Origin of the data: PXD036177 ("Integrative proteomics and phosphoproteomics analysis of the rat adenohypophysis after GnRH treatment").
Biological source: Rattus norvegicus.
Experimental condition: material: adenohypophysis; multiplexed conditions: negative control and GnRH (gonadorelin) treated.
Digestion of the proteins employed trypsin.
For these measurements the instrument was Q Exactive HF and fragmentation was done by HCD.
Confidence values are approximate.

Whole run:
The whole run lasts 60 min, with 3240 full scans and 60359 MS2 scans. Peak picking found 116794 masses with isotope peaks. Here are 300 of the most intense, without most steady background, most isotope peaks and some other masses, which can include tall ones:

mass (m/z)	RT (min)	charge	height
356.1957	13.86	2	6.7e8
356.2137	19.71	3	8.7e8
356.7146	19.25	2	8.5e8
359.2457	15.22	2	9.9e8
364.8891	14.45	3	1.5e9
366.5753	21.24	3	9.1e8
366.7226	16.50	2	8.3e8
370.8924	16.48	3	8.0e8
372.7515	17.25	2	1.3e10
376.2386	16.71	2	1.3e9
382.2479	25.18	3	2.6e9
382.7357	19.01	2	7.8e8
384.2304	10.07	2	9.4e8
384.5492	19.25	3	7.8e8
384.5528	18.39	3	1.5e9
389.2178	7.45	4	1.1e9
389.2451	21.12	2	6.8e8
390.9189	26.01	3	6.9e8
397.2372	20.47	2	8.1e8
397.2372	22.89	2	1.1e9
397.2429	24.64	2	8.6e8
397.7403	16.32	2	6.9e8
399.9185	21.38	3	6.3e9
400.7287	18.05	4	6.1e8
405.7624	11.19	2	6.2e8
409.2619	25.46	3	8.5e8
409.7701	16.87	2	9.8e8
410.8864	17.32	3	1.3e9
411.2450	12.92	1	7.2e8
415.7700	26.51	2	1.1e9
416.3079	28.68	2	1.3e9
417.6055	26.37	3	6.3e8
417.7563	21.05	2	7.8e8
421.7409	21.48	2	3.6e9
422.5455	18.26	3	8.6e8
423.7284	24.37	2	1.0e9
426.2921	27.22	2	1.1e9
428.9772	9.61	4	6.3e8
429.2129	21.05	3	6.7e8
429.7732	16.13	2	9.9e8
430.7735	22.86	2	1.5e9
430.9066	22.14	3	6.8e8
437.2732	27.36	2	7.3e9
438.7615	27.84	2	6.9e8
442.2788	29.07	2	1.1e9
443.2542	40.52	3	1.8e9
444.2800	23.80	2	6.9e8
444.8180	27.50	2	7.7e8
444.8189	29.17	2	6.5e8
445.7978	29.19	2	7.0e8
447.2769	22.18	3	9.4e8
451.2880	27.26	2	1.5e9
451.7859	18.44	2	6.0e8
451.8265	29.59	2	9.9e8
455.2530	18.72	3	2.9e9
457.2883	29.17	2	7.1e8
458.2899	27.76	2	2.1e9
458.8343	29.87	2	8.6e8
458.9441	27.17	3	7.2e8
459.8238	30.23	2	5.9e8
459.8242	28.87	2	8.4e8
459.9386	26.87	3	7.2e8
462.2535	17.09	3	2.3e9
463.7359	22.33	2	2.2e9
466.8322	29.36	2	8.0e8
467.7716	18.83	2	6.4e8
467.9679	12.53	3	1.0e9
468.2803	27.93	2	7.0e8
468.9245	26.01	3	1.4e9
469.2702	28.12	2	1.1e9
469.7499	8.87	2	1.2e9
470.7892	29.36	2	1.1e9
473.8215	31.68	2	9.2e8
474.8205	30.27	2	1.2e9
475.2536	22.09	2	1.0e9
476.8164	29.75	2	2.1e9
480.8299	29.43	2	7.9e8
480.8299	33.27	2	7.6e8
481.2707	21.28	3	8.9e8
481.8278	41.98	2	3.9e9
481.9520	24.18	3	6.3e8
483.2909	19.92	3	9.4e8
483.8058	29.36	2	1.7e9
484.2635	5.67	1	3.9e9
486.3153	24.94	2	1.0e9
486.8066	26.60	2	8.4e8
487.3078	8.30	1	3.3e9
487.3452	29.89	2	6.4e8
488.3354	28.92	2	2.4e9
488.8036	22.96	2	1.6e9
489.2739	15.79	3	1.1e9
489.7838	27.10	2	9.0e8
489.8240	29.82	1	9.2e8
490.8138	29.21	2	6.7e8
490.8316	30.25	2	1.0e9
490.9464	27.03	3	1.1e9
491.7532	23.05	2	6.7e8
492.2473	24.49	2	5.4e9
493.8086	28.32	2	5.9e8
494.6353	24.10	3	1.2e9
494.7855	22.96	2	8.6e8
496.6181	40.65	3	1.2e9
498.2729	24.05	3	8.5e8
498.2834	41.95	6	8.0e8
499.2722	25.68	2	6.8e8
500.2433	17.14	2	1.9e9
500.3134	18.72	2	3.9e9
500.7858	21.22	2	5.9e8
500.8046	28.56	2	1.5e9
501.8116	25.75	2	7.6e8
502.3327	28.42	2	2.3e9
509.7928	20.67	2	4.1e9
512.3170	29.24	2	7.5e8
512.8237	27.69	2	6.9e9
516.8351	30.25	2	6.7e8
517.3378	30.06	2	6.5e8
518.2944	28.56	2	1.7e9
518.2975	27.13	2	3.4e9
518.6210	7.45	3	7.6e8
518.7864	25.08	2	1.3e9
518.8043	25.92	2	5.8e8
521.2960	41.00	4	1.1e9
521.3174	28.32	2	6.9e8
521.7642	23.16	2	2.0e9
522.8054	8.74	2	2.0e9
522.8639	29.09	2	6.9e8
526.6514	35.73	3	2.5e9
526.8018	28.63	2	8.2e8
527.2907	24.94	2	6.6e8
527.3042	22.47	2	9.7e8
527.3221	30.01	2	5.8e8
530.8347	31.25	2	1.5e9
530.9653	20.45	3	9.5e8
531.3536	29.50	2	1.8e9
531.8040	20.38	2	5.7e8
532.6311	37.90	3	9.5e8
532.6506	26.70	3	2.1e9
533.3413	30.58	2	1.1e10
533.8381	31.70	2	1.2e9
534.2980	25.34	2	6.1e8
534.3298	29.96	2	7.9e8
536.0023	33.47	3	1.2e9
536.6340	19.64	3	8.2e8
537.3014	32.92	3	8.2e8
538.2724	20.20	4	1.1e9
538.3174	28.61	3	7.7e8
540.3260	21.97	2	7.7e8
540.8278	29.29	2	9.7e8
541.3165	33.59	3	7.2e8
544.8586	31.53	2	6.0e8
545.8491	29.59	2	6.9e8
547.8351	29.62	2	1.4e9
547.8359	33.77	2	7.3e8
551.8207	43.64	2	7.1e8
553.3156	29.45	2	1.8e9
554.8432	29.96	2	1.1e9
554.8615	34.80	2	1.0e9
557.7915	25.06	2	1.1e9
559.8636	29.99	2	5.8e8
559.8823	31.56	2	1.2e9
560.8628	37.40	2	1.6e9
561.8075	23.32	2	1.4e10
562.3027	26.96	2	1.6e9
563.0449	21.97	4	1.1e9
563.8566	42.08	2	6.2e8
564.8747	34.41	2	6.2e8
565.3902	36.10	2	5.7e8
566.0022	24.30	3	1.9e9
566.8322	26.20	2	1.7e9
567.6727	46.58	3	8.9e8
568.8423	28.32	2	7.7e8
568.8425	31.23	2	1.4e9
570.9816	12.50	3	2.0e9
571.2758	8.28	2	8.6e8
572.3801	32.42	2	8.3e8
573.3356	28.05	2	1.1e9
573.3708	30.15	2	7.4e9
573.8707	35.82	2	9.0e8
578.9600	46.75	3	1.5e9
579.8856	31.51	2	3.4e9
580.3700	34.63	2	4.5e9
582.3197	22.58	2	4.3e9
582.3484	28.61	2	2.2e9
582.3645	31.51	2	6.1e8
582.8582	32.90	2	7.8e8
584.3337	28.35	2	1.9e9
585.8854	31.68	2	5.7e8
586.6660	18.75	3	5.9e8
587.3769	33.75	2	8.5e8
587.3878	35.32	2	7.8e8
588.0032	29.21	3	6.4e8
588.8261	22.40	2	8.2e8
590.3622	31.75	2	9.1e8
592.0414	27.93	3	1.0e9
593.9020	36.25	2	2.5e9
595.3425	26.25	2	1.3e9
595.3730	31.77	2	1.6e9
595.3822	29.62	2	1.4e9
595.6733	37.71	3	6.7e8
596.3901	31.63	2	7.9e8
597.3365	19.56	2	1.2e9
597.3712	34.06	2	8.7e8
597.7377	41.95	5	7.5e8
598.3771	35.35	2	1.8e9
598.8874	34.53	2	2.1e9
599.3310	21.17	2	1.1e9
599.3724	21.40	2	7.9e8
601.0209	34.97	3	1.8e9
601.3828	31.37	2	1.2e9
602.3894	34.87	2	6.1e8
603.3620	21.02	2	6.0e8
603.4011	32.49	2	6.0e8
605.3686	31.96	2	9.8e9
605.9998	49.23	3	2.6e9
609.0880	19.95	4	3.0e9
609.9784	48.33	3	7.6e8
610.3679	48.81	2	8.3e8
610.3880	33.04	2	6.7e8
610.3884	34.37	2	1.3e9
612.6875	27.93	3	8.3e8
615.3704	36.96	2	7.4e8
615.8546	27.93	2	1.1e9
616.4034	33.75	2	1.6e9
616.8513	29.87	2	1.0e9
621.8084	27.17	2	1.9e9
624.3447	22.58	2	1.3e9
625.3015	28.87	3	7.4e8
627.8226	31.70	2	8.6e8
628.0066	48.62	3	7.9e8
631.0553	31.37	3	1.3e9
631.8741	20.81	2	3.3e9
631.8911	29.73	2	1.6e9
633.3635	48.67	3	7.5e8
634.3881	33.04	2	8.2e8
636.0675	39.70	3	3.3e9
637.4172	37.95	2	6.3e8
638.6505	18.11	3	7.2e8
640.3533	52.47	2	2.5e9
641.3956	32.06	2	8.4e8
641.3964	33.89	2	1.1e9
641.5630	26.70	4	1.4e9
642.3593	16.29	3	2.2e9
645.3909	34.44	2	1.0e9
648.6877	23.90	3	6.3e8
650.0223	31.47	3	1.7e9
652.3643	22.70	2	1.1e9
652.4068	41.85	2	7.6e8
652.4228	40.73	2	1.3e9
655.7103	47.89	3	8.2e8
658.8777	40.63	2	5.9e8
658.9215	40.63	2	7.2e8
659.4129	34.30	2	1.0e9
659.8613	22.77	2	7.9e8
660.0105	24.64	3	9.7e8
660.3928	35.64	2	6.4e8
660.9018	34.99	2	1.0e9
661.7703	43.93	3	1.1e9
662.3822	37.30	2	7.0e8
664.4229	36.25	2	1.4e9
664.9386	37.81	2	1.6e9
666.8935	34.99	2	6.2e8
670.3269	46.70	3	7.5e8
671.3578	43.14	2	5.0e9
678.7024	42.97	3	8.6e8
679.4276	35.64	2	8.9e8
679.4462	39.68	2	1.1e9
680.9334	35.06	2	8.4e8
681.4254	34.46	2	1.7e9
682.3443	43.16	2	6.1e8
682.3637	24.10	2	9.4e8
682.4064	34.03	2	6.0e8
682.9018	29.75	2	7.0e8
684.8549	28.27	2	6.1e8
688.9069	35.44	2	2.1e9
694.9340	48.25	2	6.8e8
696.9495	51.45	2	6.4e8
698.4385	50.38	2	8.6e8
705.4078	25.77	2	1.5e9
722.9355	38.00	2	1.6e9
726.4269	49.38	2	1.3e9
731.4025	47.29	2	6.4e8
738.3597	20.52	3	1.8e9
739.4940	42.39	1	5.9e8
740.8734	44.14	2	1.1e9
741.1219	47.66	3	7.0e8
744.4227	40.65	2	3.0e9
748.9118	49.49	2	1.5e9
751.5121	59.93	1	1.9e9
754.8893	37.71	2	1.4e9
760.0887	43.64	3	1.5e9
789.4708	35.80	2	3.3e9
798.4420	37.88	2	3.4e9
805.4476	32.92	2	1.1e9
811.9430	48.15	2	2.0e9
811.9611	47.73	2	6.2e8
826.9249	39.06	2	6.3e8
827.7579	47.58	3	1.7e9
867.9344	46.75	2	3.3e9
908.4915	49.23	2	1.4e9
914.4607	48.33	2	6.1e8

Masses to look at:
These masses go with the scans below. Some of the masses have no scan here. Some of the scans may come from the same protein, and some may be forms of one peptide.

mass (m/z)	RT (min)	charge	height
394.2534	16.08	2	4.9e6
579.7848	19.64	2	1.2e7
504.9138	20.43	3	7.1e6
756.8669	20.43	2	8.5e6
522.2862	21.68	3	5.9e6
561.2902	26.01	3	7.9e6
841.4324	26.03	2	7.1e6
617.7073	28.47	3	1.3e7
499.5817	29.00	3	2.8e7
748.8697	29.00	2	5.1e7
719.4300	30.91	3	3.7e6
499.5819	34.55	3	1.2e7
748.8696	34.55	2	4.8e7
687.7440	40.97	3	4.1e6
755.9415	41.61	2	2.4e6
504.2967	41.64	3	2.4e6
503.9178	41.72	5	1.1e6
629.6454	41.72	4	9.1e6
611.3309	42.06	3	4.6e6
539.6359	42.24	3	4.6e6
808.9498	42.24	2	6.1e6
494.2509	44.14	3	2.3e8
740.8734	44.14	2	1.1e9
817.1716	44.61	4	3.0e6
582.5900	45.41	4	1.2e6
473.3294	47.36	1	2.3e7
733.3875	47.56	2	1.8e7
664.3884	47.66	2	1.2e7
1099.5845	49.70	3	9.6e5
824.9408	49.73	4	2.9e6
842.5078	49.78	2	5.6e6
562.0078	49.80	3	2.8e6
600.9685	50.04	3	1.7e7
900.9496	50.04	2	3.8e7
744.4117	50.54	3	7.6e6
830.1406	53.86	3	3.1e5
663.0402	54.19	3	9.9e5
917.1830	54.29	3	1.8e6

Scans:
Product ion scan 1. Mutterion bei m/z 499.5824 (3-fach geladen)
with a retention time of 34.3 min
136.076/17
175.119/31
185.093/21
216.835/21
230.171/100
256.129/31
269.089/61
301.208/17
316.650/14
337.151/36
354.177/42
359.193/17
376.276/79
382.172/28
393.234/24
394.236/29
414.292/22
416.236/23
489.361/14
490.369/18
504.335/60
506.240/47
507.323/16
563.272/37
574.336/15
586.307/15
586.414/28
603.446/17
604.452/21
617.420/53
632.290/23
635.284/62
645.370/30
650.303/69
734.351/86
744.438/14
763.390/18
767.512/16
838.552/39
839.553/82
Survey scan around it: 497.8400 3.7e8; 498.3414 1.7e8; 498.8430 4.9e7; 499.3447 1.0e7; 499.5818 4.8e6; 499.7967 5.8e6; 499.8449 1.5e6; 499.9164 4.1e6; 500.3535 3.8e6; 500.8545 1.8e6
Identified fragments: 175.119 [y1]; 506.240 [y4]; 635.284 [y5]; 734.351 [y6]; 416.236 [b2]; 563.272 [b3]; 650.303 [b4]; 763.390 [b5]; 586.307 [b4-CH4SO]; 632.290 [b4-H2O]; 230.171 [intact tag]
Peptide call: [+229.1629]-EGM[+15.9949]SIVEAMER - 0.99

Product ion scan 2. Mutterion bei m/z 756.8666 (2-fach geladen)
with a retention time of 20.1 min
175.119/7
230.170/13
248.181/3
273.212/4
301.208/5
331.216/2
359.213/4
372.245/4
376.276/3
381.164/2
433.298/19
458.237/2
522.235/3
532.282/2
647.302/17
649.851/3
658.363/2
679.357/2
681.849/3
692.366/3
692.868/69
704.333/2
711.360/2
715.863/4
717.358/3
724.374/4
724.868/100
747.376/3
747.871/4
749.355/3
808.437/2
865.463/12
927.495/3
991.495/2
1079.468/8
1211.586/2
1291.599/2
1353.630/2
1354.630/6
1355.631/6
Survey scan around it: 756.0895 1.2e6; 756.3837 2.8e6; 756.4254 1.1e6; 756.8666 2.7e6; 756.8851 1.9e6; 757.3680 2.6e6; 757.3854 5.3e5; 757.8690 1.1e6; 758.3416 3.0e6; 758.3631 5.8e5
Identified fragments: 175.119 [y1]; 522.235 [y4]; 359.213 [b1]; 991.495 [b7]; 458.237 [y4-CH4SO]; 1079.468 [y9-H2O]; 927.495 [b7-CH4SO]; 331.216 [a1]; 724.868 [p-CH4SO^2]; 747.871 [p-H2O^2]; 230.170 [intact tag]
Peptide call: [+229.1629]-EGM[+15.9949]SIVEAM[+15.9949]ER - 0.90

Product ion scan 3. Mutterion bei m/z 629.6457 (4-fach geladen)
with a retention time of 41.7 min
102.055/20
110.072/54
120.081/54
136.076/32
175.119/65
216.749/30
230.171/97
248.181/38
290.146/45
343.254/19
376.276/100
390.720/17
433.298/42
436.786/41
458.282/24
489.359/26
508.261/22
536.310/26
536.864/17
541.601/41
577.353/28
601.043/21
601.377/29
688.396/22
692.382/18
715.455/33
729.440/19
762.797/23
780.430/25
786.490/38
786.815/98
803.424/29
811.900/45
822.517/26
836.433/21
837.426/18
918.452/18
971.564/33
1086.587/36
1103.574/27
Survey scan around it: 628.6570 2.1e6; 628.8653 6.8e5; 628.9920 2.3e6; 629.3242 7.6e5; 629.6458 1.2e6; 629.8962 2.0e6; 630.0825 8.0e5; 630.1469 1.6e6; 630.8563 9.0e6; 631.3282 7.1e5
Identified fragments: 376.276 [y1]; 489.359 [y2]; 715.455 [y4]; 536.864 [y5^2]; 601.377 [y6^2]; 822.517 [y10^2]; 436.786 [b4^2]; 601.043 [b10^3]; 102.055 [Imm-E]; 230.171 [intact tag]
Peptide call: [+229.1629]-AVK[+229.1629]DELLSEK[+229.1629]PEIK[+229.1629] - 0.90

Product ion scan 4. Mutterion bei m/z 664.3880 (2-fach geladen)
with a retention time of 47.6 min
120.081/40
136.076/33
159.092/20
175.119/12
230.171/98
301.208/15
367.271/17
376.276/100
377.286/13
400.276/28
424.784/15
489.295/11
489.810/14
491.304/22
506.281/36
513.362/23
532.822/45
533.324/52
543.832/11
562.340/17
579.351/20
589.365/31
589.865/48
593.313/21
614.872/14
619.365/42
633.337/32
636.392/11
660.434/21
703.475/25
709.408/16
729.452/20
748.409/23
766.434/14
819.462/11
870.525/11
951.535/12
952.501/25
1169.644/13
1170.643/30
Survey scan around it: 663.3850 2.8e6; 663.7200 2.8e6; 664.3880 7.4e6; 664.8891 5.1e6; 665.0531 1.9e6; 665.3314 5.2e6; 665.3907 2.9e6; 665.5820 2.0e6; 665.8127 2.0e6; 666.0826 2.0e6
Identified fragments: 376.276 [y1]; 491.304 [y2]; 562.340 [y3]; 709.408 [y4]; 951.535 [y6]; 506.281 [b2]; 619.365 [b3]; 766.434 [b4]; 952.501 [b6]; 819.462 [b5-H2O]; 120.081 [Imm-F]; 230.171 [intact tag]
Peptide call: [+229.1629]-FELFADK[+229.1629] - 0.99

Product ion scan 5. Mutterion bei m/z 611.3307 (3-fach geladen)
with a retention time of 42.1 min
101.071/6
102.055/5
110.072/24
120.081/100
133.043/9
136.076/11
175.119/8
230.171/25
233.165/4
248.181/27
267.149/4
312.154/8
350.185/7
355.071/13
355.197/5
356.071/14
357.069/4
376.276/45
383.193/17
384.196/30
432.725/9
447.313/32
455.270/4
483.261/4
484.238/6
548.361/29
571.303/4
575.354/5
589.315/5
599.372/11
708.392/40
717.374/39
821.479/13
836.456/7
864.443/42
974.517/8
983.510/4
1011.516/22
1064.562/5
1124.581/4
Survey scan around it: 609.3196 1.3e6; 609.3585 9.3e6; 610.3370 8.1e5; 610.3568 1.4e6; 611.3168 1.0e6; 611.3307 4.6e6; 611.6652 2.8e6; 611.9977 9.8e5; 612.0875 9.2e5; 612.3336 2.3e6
Identified fragments: 376.276 [y1]; 447.313 [y2]; 548.361 [y3]; 708.392 [y4]; 821.479 [y5]; 589.315 [b4]; 717.374 [b5]; 864.443 [b6]; 1011.516 [b7]; 571.303 [b4-H2O]; 983.510 [a7]; 101.071 [Imm-Q]; 120.081 [Imm-F]; 133.043 [Imm-C(cam)]; 230.171 [intact tag]
Peptide call: [+229.1629]-TNGSQFFIC[+57.0215]TAK[+229.1629] - 0.99

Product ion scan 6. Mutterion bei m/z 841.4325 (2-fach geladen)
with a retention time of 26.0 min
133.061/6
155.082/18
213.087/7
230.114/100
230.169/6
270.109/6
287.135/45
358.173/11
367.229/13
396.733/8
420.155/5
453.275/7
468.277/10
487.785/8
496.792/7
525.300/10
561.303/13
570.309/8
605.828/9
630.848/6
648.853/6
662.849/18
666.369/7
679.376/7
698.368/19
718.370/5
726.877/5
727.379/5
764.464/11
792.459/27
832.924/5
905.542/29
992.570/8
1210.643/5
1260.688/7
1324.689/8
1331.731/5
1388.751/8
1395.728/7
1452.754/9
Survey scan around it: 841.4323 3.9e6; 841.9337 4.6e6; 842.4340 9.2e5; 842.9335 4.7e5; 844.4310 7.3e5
Identified fragments: 133.061 [y1]; 230.114 [y2]; 287.135 [y3]; 358.173 [y4]; 367.229 [b1]; 468.277 [b2]; 525.300 [b3]; 679.376 [b5]; 792.459 [b6]; 905.542 [b7]; 453.275 [b7^2]; 992.570 [b8]; 496.792 [b8^2]; 570.309 [b9^2]; 1210.643 [b10]; 605.828 [b10^2]; 1324.689 [b11]; 662.849 [b11^2]; 1395.728 [b12]; 698.368 [b12^2]; 1452.754 [b13]; 726.877 [b13^2]; 213.087 [y2-NH3]; 270.109 [y3-NH3]; 487.785 [b8-H2O^2]; 561.303 [b9-H2O^2]; 1260.688 [b11-CH4SO]; 1331.731 [b12-CH4SO]; 1388.751 [b13-CH4SO]; 718.370 [b13-NH3^2]; 764.464 [a6]; 832.924 [p-NH3^2]; 155.082 [int GP]; 420.155 [int SM[+15.9949]AN]; 230.169 [intact tag]; 727.379 [b13^2 13C]
Peptide call: [+229.1629]-HTGPGILSM[+15.9949]ANAGPN - 0.99

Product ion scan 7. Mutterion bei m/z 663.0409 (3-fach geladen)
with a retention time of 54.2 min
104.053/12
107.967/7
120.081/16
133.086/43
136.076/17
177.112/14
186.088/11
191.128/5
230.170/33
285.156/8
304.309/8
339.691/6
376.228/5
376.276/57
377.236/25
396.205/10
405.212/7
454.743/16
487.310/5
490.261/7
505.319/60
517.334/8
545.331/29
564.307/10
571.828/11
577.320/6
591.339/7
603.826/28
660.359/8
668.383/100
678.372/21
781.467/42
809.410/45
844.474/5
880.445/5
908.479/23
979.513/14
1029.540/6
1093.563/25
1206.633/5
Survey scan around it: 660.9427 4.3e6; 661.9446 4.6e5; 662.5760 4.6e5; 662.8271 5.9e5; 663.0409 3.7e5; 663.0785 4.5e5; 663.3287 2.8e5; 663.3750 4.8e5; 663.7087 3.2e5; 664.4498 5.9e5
Identified fragments: 376.276 [y1]; 505.319 [y2]; 668.383 [y3]; 781.467 [y4]; 591.339 [b3]; 678.372 [b4]; 809.410 [b5]; 908.479 [b6]; 979.513 [b7]; 1093.563 [b8]; 1206.633 [b9]; 487.310 [y2-H2O]; 660.359 [b4-H2O]; 186.088 [int AN]; 285.156 [int VAN]; 104.053 [Imm-M]; 136.076 [Imm-Y]; 230.170 [intact tag]
Peptide call: [+229.1629]-TLM[+15.9949]SMVANLLYEK[+229.1629] - 0.99

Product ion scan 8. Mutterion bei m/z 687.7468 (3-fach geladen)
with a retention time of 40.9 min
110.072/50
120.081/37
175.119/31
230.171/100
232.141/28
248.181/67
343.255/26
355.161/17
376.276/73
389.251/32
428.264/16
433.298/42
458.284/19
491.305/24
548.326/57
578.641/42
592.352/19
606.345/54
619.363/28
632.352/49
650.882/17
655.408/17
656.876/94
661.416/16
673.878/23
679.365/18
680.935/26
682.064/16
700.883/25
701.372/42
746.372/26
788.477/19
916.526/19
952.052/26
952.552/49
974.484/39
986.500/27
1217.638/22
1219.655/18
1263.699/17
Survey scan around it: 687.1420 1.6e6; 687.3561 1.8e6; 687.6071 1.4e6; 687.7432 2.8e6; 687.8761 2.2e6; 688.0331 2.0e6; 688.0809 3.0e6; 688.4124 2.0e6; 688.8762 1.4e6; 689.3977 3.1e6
Identified fragments: 376.276 [y1]; 680.935 [y8^2]; 343.255 [b1]; 458.284 [b2]; 701.372 [b4]; 650.882 [b7^2]; 682.064 [p-NH3^3]; 230.171 [intact tag]
Peptide call: [+229.1629]-LDQDK[+229.1629]IEALSNK[+229.1629] - 0.90

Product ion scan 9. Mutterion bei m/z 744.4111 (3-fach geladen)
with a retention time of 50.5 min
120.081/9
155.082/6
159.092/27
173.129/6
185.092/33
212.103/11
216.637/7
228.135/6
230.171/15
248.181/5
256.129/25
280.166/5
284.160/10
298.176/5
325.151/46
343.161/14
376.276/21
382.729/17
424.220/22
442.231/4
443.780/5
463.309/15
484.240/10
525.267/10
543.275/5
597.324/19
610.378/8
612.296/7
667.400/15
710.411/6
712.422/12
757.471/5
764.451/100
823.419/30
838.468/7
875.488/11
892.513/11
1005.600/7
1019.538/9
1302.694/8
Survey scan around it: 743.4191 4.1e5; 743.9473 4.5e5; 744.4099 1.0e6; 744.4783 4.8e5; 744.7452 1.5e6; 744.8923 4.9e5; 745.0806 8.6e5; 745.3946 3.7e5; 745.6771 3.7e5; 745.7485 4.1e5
Identified fragments: 376.276 [y1]; 463.309 [y2]; 610.378 [y3]; 667.400 [y4]; 764.451 [y5]; 382.729 [y5^2]; 892.513 [y6]; 1005.600 [y7]; 185.092 [b2]; 256.129 [b3]; 343.161 [b4]; 442.231 [b5]; 543.275 [b6]; 875.488 [y6-NH3]; 325.151 [b4-H2O]; 424.220 [b5-H2O]; 525.267 [b6-H2O]; 612.296 [b7-H2O]; 228.135 [a3]; 155.082 [int PG]; 484.240 [int PGSLE]; 597.324 [int PGSLEL]; 120.081 [Imm-F]; 230.171 [intact tag]
Peptide call: [+42.0106]-AAASVTSPGSLELLQPGFSK[+229.1629] - 0.99

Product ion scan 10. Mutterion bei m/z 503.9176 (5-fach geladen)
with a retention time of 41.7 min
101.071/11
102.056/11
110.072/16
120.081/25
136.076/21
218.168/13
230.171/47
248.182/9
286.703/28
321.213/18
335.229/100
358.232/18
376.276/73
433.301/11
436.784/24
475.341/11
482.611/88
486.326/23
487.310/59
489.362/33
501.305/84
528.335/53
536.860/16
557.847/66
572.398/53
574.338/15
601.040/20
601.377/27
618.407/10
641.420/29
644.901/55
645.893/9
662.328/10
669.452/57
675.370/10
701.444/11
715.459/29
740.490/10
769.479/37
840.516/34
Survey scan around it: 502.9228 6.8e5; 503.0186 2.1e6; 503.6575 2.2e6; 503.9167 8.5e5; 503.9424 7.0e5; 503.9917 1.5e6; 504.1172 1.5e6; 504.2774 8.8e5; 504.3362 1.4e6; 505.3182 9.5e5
Same neutral mass as scan 3, at another charge and at about the same time. Recurring here: scan 3's b4^2, b10^3, y1, y2, y4, y5^2 and y6^2.
Identified fragments: 376.276 [y1]; 489.362 [y2]; 618.407 [y3]; 715.459 [y4]; 358.232 [y4^2]; 536.860 [y5^2]; 601.377 [y6^2]; 644.901 [y7^2]; 701.444 [y8^2]; 436.784 [b4^2]; 501.305 [b5^2]; 557.847 [b6^2]; 601.040 [b10^3]; 574.338 [int SEK[+229.1629]]; 102.056 [Imm-E]; 230.171 [intact tag]
Peptide call: [+229.1629]-AVK[+229.1629]DELLSEK[+229.1629]PEIK[+229.1629] - 0.99
Likely co-fragmented peptide: [+229.1629]-ALNLQAPPVK[+229.1629], 3+, precursor 503.66. Ions: 528.335 [b3]; 572.398 [y3]; 641.420 [b4]; 669.452 [y4]; 740.490 [y5]; 769.479 [b5]; 840.516 [b6]

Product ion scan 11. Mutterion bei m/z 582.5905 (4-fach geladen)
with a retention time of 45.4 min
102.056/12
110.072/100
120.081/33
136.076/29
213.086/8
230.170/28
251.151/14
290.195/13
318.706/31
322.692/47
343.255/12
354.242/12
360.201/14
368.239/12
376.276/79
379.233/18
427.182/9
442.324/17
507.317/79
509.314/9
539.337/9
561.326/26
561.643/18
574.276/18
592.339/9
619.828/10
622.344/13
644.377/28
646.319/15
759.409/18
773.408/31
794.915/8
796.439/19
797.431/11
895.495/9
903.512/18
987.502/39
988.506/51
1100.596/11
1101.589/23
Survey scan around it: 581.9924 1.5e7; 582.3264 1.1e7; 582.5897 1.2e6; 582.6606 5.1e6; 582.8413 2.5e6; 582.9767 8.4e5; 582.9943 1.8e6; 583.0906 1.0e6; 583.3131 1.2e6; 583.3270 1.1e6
Identified fragments: 376.276 [y1]; 539.337 [y2]; 796.439 [y4]; 442.324 [b2]; 290.195 [b3^2]; 318.706 [b4^2]; 368.239 [b5^2]; 102.056 [Imm-E]; 110.072 [Imm-H]; 120.081 [Imm-F]; 136.076 [Imm-Y]; 230.170 [intact tag]
Peptide call: [+229.1629]-VIHGVINSFVHVEQYK[+229.1629] - 0.98
Likely co-fragmented peptide: [+229.1629]-ISMPDVDLHMK[+229.1629], 3+, precursor 581.99. Ions: 507.317 [y2]; 561.326 [b3]; 644.377 [y3]; 773.408 [b5]; 987.502 [b7]

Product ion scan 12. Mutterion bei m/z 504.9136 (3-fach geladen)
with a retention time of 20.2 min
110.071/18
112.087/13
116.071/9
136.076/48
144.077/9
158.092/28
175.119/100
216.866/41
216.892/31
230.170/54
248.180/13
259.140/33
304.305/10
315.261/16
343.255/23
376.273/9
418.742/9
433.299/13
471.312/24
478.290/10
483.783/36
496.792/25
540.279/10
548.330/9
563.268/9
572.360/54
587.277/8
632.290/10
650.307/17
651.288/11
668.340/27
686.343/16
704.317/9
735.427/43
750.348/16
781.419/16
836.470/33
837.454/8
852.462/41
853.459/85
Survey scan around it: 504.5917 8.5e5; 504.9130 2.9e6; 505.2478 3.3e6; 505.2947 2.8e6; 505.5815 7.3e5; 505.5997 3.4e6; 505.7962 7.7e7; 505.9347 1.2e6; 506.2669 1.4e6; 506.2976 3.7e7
Against scan 1, the neutral mass is about 15.99 Da heavier. Recurring here: that scan's b3, b4 and y1. Shifted by that mass: scan 1's y5 to 651.288, y6 to 750.348.
Identified fragments: 175.119 [y1]; 651.288 [y5]; 750.348 [y6]; 563.268 [b3]; 650.307 [b4]; 158.092 [y1-NH3]; 587.277 [y5-CH4SO]; 632.290 [b4-H2O]; 112.087 [Imm-R-NH3]; 230.170 [intact tag]
Peptide call: [+229.1629]-EGM[+15.9949]SIVEAM[+15.9949]ER - 0.99

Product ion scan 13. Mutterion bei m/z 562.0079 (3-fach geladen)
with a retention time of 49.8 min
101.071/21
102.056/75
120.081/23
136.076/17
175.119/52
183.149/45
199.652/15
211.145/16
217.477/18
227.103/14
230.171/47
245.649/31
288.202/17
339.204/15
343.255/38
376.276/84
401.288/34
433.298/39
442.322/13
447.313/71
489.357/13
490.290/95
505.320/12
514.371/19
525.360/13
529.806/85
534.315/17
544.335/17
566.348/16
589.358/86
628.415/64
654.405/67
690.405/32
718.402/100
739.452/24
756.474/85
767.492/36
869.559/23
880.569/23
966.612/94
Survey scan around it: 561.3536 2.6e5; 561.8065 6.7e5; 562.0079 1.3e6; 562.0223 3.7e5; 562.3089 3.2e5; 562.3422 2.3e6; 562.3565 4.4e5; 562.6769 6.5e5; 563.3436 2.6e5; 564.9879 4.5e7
Identified fragments: 175.119 [y1]; 288.202 [y2]; 401.288 [y3]; 514.371 [y4]; 628.415 [y5]; 756.474 [y6]; 869.559 [y7]; 966.612 [y8]; 343.255 [b1]; 490.290 [b2]; 589.358 [b3]; 718.402 [b4]; 739.452 [y6-NH3]; 525.360 [b3-CH4SO]; 654.405 [b4-CH4SO]; 690.405 [a4]; 183.149 [int PL-CO]; 211.145 [int PL]; 227.103 [int EP]; 339.204 [int PLQ]; 101.071 [Imm-Q]; 102.056 [Imm-E]; 230.171 [intact tag]
Peptide call: [+229.1629]-LM[+15.9949]VEPLQNILIR - 0.99

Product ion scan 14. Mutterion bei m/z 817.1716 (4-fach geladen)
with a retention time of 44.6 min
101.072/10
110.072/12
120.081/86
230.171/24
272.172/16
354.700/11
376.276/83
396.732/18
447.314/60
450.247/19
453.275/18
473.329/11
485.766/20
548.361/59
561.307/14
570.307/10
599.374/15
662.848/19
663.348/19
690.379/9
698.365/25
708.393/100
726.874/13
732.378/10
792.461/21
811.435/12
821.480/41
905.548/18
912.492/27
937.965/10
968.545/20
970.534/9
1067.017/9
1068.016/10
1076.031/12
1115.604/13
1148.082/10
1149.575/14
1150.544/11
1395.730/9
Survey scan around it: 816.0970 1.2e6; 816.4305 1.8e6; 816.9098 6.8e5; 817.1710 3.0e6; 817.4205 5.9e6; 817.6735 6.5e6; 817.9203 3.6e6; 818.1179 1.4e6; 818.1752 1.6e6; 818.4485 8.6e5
Against scan 6, this peptide measures about 1583.81 Da heavier. Shared peaks include scan 6's b6, b7, b7^2, b9^2, b11^2, b12, b12^2 and b13^2.
Identified fragments: 376.276 [y1]; 447.314 [y2]; 548.361 [y3]; 708.393 [y4]; 354.700 [y4^2]; 821.480 [y5]; 968.545 [y6]; 1115.604 [y7]; 792.461 [b6]; 396.732 [b6^2]; 905.548 [b7]; 453.275 [b7^2]; 570.307 [b9^2]; 662.848 [b11^2]; 1395.730 [b12]; 698.365 [b12^2]; 726.874 [b13^2]; 1076.031 [b20^2]; 1149.575 [b21^2]; 690.379 [y4-H2O]; 561.307 [b9-H2O^2]; 1067.017 [b20-H2O^2]; 101.072 [Imm-Q]; 110.072 [Imm-H]; 120.081 [Imm-F]; 230.171 [intact tag]; 663.348 [b11^2 13C]
Peptide call: [+229.1629]-HTGPGILSM[+15.9949]ANAGPNTNGSQFFIC[+57.0215]TAK[+229.1629] - 0.99

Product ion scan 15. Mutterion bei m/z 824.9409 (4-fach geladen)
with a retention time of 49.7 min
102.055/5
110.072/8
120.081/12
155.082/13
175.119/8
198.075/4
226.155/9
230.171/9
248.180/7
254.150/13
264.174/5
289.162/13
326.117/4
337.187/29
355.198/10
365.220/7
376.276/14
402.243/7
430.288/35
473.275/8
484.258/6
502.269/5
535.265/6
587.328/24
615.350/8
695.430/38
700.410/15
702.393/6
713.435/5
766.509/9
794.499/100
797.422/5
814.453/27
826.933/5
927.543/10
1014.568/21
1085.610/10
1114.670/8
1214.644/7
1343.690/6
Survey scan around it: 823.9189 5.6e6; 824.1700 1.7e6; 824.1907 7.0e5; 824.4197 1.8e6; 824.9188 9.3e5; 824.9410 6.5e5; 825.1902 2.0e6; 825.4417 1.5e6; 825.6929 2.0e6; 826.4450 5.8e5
Identified fragments: 175.119 [y1]; 289.162 [y2]; 402.243 [y3]; 587.328 [y5]; 700.410 [y6]; 814.453 [y7]; 927.543 [y8]; 1014.568 [y9]; 1085.610 [y10]; 1214.644 [y11]; 1343.690 [y12]; 430.288 [b2]; 695.430 [b5]; 794.499 [b6]; 797.422 [y7-NH3]; 155.082 [int PG]; 254.150 [int VPG]; 355.198 [int PGVT]; 365.220 [int VPPA]; 502.269 [int PGVTF]; 615.350 [int PGVTFL]; 102.055 [Imm-E]; 120.081 [Imm-F]; 230.171 [intact tag]
Peptide call: [+229.1629]-TVPPAVPGVTFLSGGQSEEEASLNLNAINR - 0.99

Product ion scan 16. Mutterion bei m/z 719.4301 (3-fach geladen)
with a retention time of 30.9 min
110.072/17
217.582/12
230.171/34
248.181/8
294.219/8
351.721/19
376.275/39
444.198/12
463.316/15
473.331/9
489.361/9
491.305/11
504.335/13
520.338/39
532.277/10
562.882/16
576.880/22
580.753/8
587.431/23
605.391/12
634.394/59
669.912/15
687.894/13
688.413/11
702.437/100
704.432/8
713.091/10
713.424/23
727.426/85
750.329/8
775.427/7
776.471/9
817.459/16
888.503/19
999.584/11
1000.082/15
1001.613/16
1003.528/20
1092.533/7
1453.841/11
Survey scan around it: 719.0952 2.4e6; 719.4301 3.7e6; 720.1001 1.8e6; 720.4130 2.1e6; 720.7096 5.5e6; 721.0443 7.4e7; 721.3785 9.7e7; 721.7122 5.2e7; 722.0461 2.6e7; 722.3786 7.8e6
Identified fragments: 376.275 [y1]; 504.335 [y2]; 702.437 [y4]; 351.721 [y4^2]; 817.459 [y5]; 888.503 [y6]; 1003.528 [y7]; 587.431 [b1]; 294.219 [b1^2]; 463.316 [b4^2]; 520.338 [b5^2]; 576.880 [b6^2]; 634.394 [b7^2]; 669.912 [b8^2]; 1453.841 [b9]; 727.426 [b9^2]; 713.091 [p-H2O^3]; 713.424 [p-NH3^3]; 230.171 [intact tag]
Peptide call: [+229.1629]-K[+229.1629]PLQNIDADPTQK[+229.1629] with an M+1 precursor - 0.99

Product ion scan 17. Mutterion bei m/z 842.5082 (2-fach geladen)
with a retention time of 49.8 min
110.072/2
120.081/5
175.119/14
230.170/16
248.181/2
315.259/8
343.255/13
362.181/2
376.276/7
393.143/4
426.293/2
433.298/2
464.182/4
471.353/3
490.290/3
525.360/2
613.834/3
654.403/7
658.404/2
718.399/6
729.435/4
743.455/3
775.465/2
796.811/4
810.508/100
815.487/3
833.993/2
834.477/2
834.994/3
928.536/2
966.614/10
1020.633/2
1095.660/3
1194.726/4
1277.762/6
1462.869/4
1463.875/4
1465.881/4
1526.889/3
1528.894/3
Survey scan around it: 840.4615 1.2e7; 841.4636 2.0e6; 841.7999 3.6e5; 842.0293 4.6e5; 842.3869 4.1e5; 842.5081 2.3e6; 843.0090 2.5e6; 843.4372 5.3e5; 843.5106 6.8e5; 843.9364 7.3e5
Same neutral mass as scan 13, at another charge and at about the same time. Recurring here: that scan's b1, b2, b4, y1 and y8.
Identified fragments: 175.119 [y1]; 966.614 [y8]; 1095.660 [y9]; 1194.726 [y10]; 343.255 [b1]; 490.290 [b2]; 718.399 [b4]; 928.536 [b6]; 1277.762 [y11-CH4SO]; 426.293 [b2-CH4SO]; 525.360 [b3-CH4SO]; 654.403 [b4-CH4SO]; 315.259 [a1]; 810.508 [p-CH4SO^2]; 833.993 [p-NH3^2]; 230.170 [intact tag]
Peptide call: [+229.1629]-LM[+15.9949]VEPLQNILIR - 0.99

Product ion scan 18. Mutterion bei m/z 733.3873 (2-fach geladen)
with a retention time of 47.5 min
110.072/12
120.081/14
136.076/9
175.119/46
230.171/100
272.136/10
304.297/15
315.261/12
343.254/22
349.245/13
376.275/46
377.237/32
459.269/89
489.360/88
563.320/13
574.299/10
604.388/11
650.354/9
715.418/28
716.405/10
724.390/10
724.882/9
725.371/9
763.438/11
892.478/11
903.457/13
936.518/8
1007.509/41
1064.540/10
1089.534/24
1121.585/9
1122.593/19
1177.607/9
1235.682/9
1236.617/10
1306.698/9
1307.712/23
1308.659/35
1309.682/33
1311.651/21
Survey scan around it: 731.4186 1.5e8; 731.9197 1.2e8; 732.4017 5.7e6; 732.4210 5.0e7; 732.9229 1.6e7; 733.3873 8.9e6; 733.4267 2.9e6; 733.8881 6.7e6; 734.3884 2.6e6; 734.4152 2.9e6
Identified fragments: 175.119 [y1]; 459.269 [y4]; 574.299 [y5]; 903.457 [y8]; 1089.534 [y9]; 377.237 [b1]; 563.320 [b2]; 650.354 [b3]; 763.438 [b4]; 892.478 [b5]; 1007.509 [b6]; 1064.540 [b7]; 1177.607 [b8]; 272.136 [y2-NH3]; 349.245 [a1]; 724.390 [p-H2O^2]; 724.882 [p-NH3^2]; 120.081 [Imm-F]; 230.171 [intact tag]
Peptide call: [+229.1629]-FWSLEDGLNR - 0.99

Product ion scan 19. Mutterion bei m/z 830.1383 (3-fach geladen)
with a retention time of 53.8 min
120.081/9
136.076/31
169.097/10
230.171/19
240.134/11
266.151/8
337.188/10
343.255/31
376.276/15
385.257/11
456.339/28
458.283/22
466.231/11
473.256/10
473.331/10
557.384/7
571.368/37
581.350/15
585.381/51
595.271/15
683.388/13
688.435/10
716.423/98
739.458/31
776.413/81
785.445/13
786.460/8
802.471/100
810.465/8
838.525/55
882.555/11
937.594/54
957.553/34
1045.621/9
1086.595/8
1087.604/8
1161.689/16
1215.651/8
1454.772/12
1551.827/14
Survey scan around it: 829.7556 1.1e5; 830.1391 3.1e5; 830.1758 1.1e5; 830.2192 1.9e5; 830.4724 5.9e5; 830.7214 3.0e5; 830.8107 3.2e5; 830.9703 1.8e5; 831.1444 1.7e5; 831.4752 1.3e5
Identified fragments: 385.257 [y3]; 957.553 [y8]; 1086.595 [y9]; 1215.651 [y10]; 1454.772 [y13]; 1551.827 [y14]; 776.413 [y14^2]; 343.255 [b1]; 458.283 [b2]; 571.368 [b3]; 739.458 [b5]; 838.525 [b6]; 937.594 [b7]; 169.097 [int PA]; 240.134 [int PAA]; 266.151 [int PPA]; 337.188 [int PPAA]; 466.231 [int PPAAE]; 595.271 [int PPAAEE]; 120.081 [Imm-F]; 230.171 [intact tag]; 1087.604 [y9 13C]
Peptide call: [+229.1629]-LDIPAVVPPAAEEPSFLQPLR - 0.99

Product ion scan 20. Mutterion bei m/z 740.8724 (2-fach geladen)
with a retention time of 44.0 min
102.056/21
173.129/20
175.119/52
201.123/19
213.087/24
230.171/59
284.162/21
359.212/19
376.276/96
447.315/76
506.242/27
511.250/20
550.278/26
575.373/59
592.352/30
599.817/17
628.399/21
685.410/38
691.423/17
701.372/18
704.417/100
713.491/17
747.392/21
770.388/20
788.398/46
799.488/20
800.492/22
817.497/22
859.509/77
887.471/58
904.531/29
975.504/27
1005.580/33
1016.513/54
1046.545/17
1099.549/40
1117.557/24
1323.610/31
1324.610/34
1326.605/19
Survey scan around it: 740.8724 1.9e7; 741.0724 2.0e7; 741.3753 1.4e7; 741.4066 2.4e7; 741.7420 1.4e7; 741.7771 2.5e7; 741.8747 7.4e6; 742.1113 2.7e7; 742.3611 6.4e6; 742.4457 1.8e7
Compared with scan 1, the neutral mass is about 16.00 Da lighter. The peaks in common include scan 1's y1 and y4. Shifted by that mass: scan 1's b5 to 747.392.
Identified fragments: 175.119 [y1]; 506.242 [y4]; 359.212 [b1]; 747.392 [b5]; 975.504 [b7]; 1046.545 [b8]; 102.056 [Imm-E]; 230.171 [intact tag]
Peptide call: [+229.1629]-EGMSIVEAMER - 0.90
Likely co-fragmented peptide: [+229.1629]-LQDDSVETVTSIEQAK[+229.1629], 3+, precursor 741.07. Ions: 376.276 [y1]; 447.315 [y2]; 575.373 [y3]; 701.372 [b4]; 704.417 [y4]; 788.398 [b5]; 817.497 [y5]; 887.471 [b6]; 904.531 [y6]; 1005.580 [y7]; 1016.513 [b7]; 1117.557 [b8]

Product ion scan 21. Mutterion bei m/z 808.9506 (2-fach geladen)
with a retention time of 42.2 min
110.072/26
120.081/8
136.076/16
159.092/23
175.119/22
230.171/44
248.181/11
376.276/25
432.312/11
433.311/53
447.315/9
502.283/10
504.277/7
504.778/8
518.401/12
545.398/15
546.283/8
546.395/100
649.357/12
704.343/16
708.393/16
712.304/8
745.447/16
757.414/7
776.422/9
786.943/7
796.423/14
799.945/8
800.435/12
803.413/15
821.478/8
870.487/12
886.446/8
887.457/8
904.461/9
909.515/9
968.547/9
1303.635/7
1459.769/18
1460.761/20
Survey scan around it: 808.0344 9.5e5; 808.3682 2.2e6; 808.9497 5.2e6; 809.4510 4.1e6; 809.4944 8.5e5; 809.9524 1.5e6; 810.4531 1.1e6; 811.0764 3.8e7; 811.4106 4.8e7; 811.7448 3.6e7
Against scan 5, the neutral mass is about 215.08 Da lighter. Shared peaks include that scan's y1, y2, y4 and y5. Moved by the same mass: scan 5's b5 to 502.283 (b3 here), b6 to 649.357 (b4 here), b7 to 796.423 (b5 here).
Identified fragments: 376.276 [y1]; 447.315 [y2]; 708.393 [y4]; 821.478 [y5]; 968.547 [y6]; 502.283 [b3]; 649.357 [b4]; 796.423 [b5]; 909.515 [b6]; 799.945 [p-H2O^2]; 800.435 [p-NH3^2]; 120.081 [Imm-F]; 230.171 [intact tag]
Peptide call: [+229.1629]-GSQFFIC[+57.0215]TAK[+229.1629] - 0.99

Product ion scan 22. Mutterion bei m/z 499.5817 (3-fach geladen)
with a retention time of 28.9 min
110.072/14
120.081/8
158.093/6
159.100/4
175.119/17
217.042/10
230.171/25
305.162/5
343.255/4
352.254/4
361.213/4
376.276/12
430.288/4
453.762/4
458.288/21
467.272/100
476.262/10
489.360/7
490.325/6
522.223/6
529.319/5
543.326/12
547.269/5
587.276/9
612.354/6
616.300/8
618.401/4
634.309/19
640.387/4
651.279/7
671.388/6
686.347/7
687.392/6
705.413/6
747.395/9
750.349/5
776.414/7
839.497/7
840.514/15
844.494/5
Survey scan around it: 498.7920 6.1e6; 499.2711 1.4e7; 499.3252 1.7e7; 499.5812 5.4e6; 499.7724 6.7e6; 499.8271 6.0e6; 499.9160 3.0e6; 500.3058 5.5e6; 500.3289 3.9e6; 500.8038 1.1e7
Against scan 12, the neutral mass is about 16.00 Da lighter. The peaks in common include scan 12's y1, y5 and y6. Shifted by that mass: that scan's b4 to 634.309.
Identified fragments: 175.119 [y1]; 651.279 [y5]; 750.349 [y6]; 634.309 [b4]; 747.395 [b5]; 158.093 [y1-NH3]; 686.347 [y6-CH4SO]; 616.300 [b4-H2O]; 230.171 [intact tag]
Peptide call: [+229.1629]-EGMSIVEAM[+15.9949]ER - 0.99

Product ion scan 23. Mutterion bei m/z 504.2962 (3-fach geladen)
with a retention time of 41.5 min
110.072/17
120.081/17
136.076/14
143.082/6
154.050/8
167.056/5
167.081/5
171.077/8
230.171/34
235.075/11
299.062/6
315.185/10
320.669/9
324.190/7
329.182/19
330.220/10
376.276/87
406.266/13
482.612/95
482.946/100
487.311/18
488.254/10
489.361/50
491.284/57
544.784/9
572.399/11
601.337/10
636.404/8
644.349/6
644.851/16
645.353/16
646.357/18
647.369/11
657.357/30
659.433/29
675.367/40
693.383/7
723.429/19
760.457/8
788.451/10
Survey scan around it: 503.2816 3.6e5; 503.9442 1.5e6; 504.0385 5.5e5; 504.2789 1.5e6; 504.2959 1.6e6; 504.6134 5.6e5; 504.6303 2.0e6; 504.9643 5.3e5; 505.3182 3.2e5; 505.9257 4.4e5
Identified fragments: 376.276 [y1]; 489.361 [y2]; 723.429 [y4]; 491.284 [b2]; 675.367 [b4]; 788.451 [b5]; 572.399 [y3-CH4SO]; 659.433 [y4-CH4SO]; 657.357 [b4-H2O]; 647.369 [a4]; 760.457 [a5]; 120.081 [Imm-F]; 230.171 [intact tag]
Peptide call: [+229.1629]-FNPSISM[+15.9949]IK[+229.1629] - 0.99

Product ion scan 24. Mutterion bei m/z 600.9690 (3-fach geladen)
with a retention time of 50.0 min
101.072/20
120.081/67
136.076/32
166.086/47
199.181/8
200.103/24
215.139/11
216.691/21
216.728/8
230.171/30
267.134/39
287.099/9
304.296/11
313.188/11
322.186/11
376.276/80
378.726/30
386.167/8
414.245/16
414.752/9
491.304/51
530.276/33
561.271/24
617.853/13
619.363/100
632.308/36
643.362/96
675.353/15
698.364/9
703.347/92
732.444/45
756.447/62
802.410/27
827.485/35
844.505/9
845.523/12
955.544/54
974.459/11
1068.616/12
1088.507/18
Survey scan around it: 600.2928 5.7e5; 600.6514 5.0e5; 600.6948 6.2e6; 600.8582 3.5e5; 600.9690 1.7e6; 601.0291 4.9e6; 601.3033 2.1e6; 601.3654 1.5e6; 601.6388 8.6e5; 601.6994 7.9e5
Identified fragments: 166.086 [y1]; 267.134 [y2]; 561.271 [b3]; 632.308 [b4]; 703.347 [b5]; 802.410 [b6]; 974.459 [b8]; 1088.507 [b9]; 675.353 [a5]; 287.099 [int GDN]; 386.167 [int VGDN]; 120.081 [Imm-F]; 136.076 [Imm-Y]; 230.171 [intact tag]
Peptide call: [+229.1629]-DTDAAVGDNIGYITF - 0.99

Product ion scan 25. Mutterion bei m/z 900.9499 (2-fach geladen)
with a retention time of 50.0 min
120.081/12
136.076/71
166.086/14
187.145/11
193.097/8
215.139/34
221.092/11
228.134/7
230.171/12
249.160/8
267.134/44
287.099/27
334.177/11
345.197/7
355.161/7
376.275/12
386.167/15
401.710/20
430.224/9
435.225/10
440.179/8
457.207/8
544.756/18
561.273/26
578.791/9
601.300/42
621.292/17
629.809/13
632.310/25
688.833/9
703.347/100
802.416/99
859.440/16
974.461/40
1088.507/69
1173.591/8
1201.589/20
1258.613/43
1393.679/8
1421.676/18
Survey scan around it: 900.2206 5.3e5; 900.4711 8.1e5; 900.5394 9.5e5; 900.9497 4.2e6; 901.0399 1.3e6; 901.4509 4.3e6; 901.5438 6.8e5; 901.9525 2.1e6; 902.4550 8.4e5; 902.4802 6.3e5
The same neutral mass as scan 24, in a different charge state and at about the same time. Shared peaks include scan 24's b3, b4, b5, b6, b8, b9, y1 and y2.
Identified fragments: 166.086 [y1]; 267.134 [y2]; 345.197 [b1]; 561.273 [b3]; 632.310 [b4]; 703.347 [b5]; 802.416 [b6]; 859.440 [b7]; 974.461 [b8]; 1088.507 [b9]; 1201.589 [b10]; 1258.613 [b11]; 1421.676 [b12]; 1173.591 [a10]; 1393.679 [a12]; 187.145 [int IT-CO]; 193.097 [int GY-CO]; 215.139 [int IT]; 221.092 [int GY]; 228.134 [int NI]; 287.099 [int GDN]; 334.177 [int IGY]; 386.167 [int VGDN]; 435.225 [int GYIT]; 120.081 [Imm-F]; 136.076 [Imm-Y]; 230.171 [intact tag]
Peptide call: [+229.1629]-DTDAAVGDNIGYITF - 0.99

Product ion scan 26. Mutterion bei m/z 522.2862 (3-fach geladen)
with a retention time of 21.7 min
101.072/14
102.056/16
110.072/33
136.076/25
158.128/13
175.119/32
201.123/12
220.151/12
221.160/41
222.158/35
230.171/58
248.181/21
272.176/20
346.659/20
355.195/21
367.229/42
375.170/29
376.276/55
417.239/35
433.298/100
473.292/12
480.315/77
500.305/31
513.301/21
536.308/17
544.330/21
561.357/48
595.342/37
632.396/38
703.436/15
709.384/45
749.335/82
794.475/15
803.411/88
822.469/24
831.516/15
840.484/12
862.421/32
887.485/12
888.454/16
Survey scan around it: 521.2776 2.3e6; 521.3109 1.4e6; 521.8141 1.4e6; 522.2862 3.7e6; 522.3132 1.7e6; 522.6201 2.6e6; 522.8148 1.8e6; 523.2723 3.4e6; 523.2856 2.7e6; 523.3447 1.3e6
Identified fragments: 376.276 [y1]; 433.298 [y2]; 561.357 [y3]; 632.396 [y4]; 703.436 [y5]; 749.335 [b5]; 862.421 [b6]; 544.330 [y3-NH3]; 101.072 [Imm-Q]; 102.056 [Imm-E]; 230.171 [intact tag]
Peptide call: [+229.1629]-AEM[+15.9949]N[+0.9840]GLAAQGK[+229.1629] - 0.95

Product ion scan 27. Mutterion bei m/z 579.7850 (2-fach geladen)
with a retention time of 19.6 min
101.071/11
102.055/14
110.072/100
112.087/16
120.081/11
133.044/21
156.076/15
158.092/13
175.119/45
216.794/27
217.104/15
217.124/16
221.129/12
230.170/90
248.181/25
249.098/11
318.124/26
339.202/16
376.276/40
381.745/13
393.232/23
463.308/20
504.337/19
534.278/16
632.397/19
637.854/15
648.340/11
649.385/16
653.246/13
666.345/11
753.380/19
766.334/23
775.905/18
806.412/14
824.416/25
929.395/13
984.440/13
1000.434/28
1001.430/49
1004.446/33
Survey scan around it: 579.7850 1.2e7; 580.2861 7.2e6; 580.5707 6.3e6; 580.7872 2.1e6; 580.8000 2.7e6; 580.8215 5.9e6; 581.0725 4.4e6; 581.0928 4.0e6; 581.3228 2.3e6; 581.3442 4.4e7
Identified fragments: 175.119 [y1]; 653.246 [y5]; 766.334 [y6]; 393.232 [b1]; 666.345 [b3]; 753.380 [b4]; 824.416 [b5]; 984.440 [b6]; 158.092 [y1-NH3]; 318.124 [y2-NH3]; 648.340 [b3-H2O]; 806.412 [b5-H2O]; 112.087 [Imm-R-NH3]; 133.044 [Imm-C(cam)]; 230.170 [intact tag]
Peptide call: [+229.1629]-YLC[+57.0215]SAC[+57.0215]R - 0.99

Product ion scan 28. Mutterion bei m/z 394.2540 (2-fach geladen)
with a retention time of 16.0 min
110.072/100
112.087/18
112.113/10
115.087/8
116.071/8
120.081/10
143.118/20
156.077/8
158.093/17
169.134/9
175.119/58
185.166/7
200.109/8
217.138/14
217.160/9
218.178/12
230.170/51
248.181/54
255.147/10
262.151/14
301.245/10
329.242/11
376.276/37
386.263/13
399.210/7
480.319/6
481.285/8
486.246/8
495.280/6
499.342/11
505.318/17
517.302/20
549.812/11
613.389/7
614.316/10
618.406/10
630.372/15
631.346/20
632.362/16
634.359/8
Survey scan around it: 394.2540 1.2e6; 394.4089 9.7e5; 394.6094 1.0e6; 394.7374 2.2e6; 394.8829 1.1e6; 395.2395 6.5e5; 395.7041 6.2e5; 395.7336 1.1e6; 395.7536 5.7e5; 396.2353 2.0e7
Identified fragments: none made
Peptide call: not identified

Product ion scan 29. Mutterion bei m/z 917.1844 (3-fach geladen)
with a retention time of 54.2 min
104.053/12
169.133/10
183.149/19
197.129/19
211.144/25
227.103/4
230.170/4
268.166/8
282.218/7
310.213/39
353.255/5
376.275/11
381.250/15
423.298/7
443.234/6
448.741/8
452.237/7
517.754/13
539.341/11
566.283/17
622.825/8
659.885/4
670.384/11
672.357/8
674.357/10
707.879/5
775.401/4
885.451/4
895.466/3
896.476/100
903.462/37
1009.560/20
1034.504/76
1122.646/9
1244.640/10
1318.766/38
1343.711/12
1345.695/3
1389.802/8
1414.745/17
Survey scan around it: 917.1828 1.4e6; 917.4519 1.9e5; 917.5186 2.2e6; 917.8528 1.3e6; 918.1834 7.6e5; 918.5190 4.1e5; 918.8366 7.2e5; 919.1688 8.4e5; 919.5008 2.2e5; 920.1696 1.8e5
Identified fragments: none made
Peptide call: unknown

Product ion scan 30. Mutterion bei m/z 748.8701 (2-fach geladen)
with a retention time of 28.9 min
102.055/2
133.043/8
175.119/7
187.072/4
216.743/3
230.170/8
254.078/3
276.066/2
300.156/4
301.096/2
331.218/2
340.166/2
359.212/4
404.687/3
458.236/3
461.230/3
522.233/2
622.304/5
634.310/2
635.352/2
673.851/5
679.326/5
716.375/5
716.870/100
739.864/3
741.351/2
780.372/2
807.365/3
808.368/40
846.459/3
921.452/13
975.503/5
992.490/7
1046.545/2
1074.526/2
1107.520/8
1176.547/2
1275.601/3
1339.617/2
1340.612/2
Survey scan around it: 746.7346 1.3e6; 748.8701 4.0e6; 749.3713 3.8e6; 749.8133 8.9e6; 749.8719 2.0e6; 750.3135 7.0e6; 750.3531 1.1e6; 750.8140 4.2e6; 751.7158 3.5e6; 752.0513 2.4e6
Compared with scan 2, this peptide measures about 15.99 Da lighter. Shared peaks include that scan's b1, y1 and y4. Moved by the same mass: scan 2's b7 to 975.503.
Identified fragments: 175.119 [y1]; 522.233 [y4]; 359.212 [b1]; 634.310 [b4]; 846.459 [b6]; 975.503 [b7]; 1046.545 [b8]; 458.236 [y4-CH4SO]; 1074.526 [y10-CH4SO]; 331.218 [a1]; 716.870 [p-CH4SO^2]; 739.864 [p-H2O^2]; 102.055 [Imm-E]; 230.170 [intact tag]
Peptide call: [+229.1629]-EGMSIVEAM[+15.9949]ER - 0.90

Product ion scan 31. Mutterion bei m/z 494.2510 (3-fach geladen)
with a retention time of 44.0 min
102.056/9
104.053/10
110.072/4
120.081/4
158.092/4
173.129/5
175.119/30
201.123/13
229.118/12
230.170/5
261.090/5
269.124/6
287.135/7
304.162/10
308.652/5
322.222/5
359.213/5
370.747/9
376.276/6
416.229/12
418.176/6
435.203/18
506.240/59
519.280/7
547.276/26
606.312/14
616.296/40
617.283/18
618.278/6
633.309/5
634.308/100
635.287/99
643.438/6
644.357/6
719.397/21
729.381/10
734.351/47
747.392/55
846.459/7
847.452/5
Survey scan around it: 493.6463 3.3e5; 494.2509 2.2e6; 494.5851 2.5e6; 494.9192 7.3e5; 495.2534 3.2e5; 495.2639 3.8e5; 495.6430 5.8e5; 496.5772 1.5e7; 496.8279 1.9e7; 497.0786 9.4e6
Same neutral mass as scan 20, at another charge and at about the same time. The peaks in common include that scan's b1, b5, y1 and y4.
Identified fragments: 175.119 [y1]; 304.162 [y2]; 435.203 [y3]; 506.240 [y4]; 635.287 [y5]; 734.351 [y6]; 359.213 [b1]; 547.276 [b3]; 634.308 [b4]; 747.392 [b5]; 846.459 [b6]; 158.092 [y1-NH3]; 287.135 [y2-NH3]; 418.176 [y3-NH3]; 616.296 [b4-H2O]; 729.381 [b5-H2O]; 519.280 [a3]; 606.312 [a4]; 719.397 [a5]; 173.129 [int SI-CO]; 201.123 [int SI]; 229.118 [int VE]; 261.090 [int ME]; 102.056 [Imm-E]; 104.053 [Imm-M]; 230.170 [intact tag]
Peptide call: [+229.1629]-EGMSIVEAMER - 0.99

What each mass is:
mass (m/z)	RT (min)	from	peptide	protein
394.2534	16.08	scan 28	no label	-
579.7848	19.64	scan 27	[+229.1629]-YLC[+57.0215]SAC[+57.0215]R	Traf2
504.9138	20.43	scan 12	[+229.1629]-EGM[+15.9949]SIVEAM[+15.9949]ER	Ppia
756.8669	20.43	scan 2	[+229.1629]-EGM[+15.9949]SIVEAM[+15.9949]ER	Ppia
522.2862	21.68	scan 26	[+229.1629]-AEM[+15.9949]N[+0.9840]GLAAQGK[+229.1629]	Aldoc
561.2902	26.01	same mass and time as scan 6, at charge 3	[+229.1629]-HTGPGILSM[+15.9949]ANAGPN	Ppia
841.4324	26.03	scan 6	[+229.1629]-HTGPGILSM[+15.9949]ANAGPN	Ppia
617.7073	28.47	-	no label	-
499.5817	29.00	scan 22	[+229.1629]-EGMSIVEAM[+15.9949]ER	Ppia
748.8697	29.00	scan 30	[+229.1629]-EGMSIVEAM[+15.9949]ER	Ppia
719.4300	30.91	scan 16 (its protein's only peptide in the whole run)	[+229.1629]-K[+229.1629]PLQNIDADPTQK[+229.1629] with an M+1 precursor	Cenpc (rests on one peptide)
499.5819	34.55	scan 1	[+229.1629]-EGM[+15.9949]SIVEAMER	Ppia
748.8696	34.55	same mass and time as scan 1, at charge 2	[+229.1629]-EGM[+15.9949]SIVEAMER	Ppia
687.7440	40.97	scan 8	[+229.1629]-LDQDK[+229.1629]IEALSNK[+229.1629]	Traf2
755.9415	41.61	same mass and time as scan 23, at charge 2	[+229.1629]-FNPSISM[+15.9949]IK[+229.1629]	Cul2
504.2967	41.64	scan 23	[+229.1629]-FNPSISM[+15.9949]IK[+229.1629]	Cul2
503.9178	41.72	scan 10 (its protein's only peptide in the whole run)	[+229.1629]-AVK[+229.1629]DELLSEK[+229.1629]PEIK[+229.1629]	a variant or close relative of Nfia (rests on one peptide)
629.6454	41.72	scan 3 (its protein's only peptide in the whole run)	[+229.1629]-AVK[+229.1629]DELLSEK[+229.1629]PEIK[+229.1629]	a variant or close relative of Nfia (rests on one peptide)
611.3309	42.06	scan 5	[+229.1629]-TNGSQFFIC[+57.0215]TAK[+229.1629]	Ppia
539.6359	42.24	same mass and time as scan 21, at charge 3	[+229.1629]-GSQFFIC[+57.0215]TAK[+229.1629]	Ppia
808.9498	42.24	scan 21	[+229.1629]-GSQFFIC[+57.0215]TAK[+229.1629]	Ppia
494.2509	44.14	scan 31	[+229.1629]-EGMSIVEAMER	Ppia
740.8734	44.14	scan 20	[+229.1629]-EGMSIVEAMER	Ppia
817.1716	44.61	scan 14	[+229.1629]-HTGPGILSM[+15.9949]ANAGPNTNGSQFFIC[+57.0215]TAK[+229.1629]	Ppia
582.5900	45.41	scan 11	[+229.1629]-VIHGVINSFVHVEQYK[+229.1629]	Cul2
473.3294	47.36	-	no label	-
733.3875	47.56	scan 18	[+229.1629]-FWSLEDGLNR	Nudt16l1
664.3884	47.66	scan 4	[+229.1629]-FELFADK[+229.1629]	Ppia
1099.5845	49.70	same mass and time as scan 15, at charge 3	[+229.1629]-TVPPAVPGVTFLSGGQSEEEASLNLNAINR	Aldoc
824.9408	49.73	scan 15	[+229.1629]-TVPPAVPGVTFLSGGQSEEEASLNLNAINR	Aldoc
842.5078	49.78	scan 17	[+229.1629]-LM[+15.9949]VEPLQNILIR	Cul2
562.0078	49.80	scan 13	[+229.1629]-LM[+15.9949]VEPLQNILIR	Cul2
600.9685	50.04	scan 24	[+229.1629]-DTDAAVGDNIGYITF	Arpc2
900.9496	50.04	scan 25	[+229.1629]-DTDAAVGDNIGYITF	Arpc2
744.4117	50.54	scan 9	[+42.0106]-AAASVTSPGSLELLQPGFSK[+229.1629]	Traf2
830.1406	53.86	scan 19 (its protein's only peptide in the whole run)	[+229.1629]-LDIPAVVPPAAEEPSFLQPLR	Rhbdf1 (rests on one peptide)
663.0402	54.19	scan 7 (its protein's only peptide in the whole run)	[+229.1629]-TLM[+15.9949]SMVANLLYEK[+229.1629]	Psmb3 (rests on one peptide)
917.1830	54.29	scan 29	no label	-

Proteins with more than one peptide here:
- Scans 1, 2, 4, 5, 6, 12, 14, 20, 21, 22, 30 and 31: 6 peptides of Peptidyl-prolyl cis-trans isomerase A (Ppia, P10111). These scans cover residues 22-28, 92-118 and 134-144 of its 164 residues.
- Scans 8, 9 and 27: 3 peptides of TNF receptor-associated factor (Traf2, B5DFH7). These scans cover residues 19-38, 49-55 and 322-333 of its 514 residues.
- Scans 11, 13, 17 and 23: 3 peptides of Cullin 2 (Cul2, D4A0H4). These scans cover residues 150-161, 180-195 and 711-719 of its 745 residues.
- Scans 15 and 26: 2 peptides of Fructose-bisphosphate aldolase C (Aldoc, P09117). These scans cover residues 260-289 and 332-342 of its 363 residues.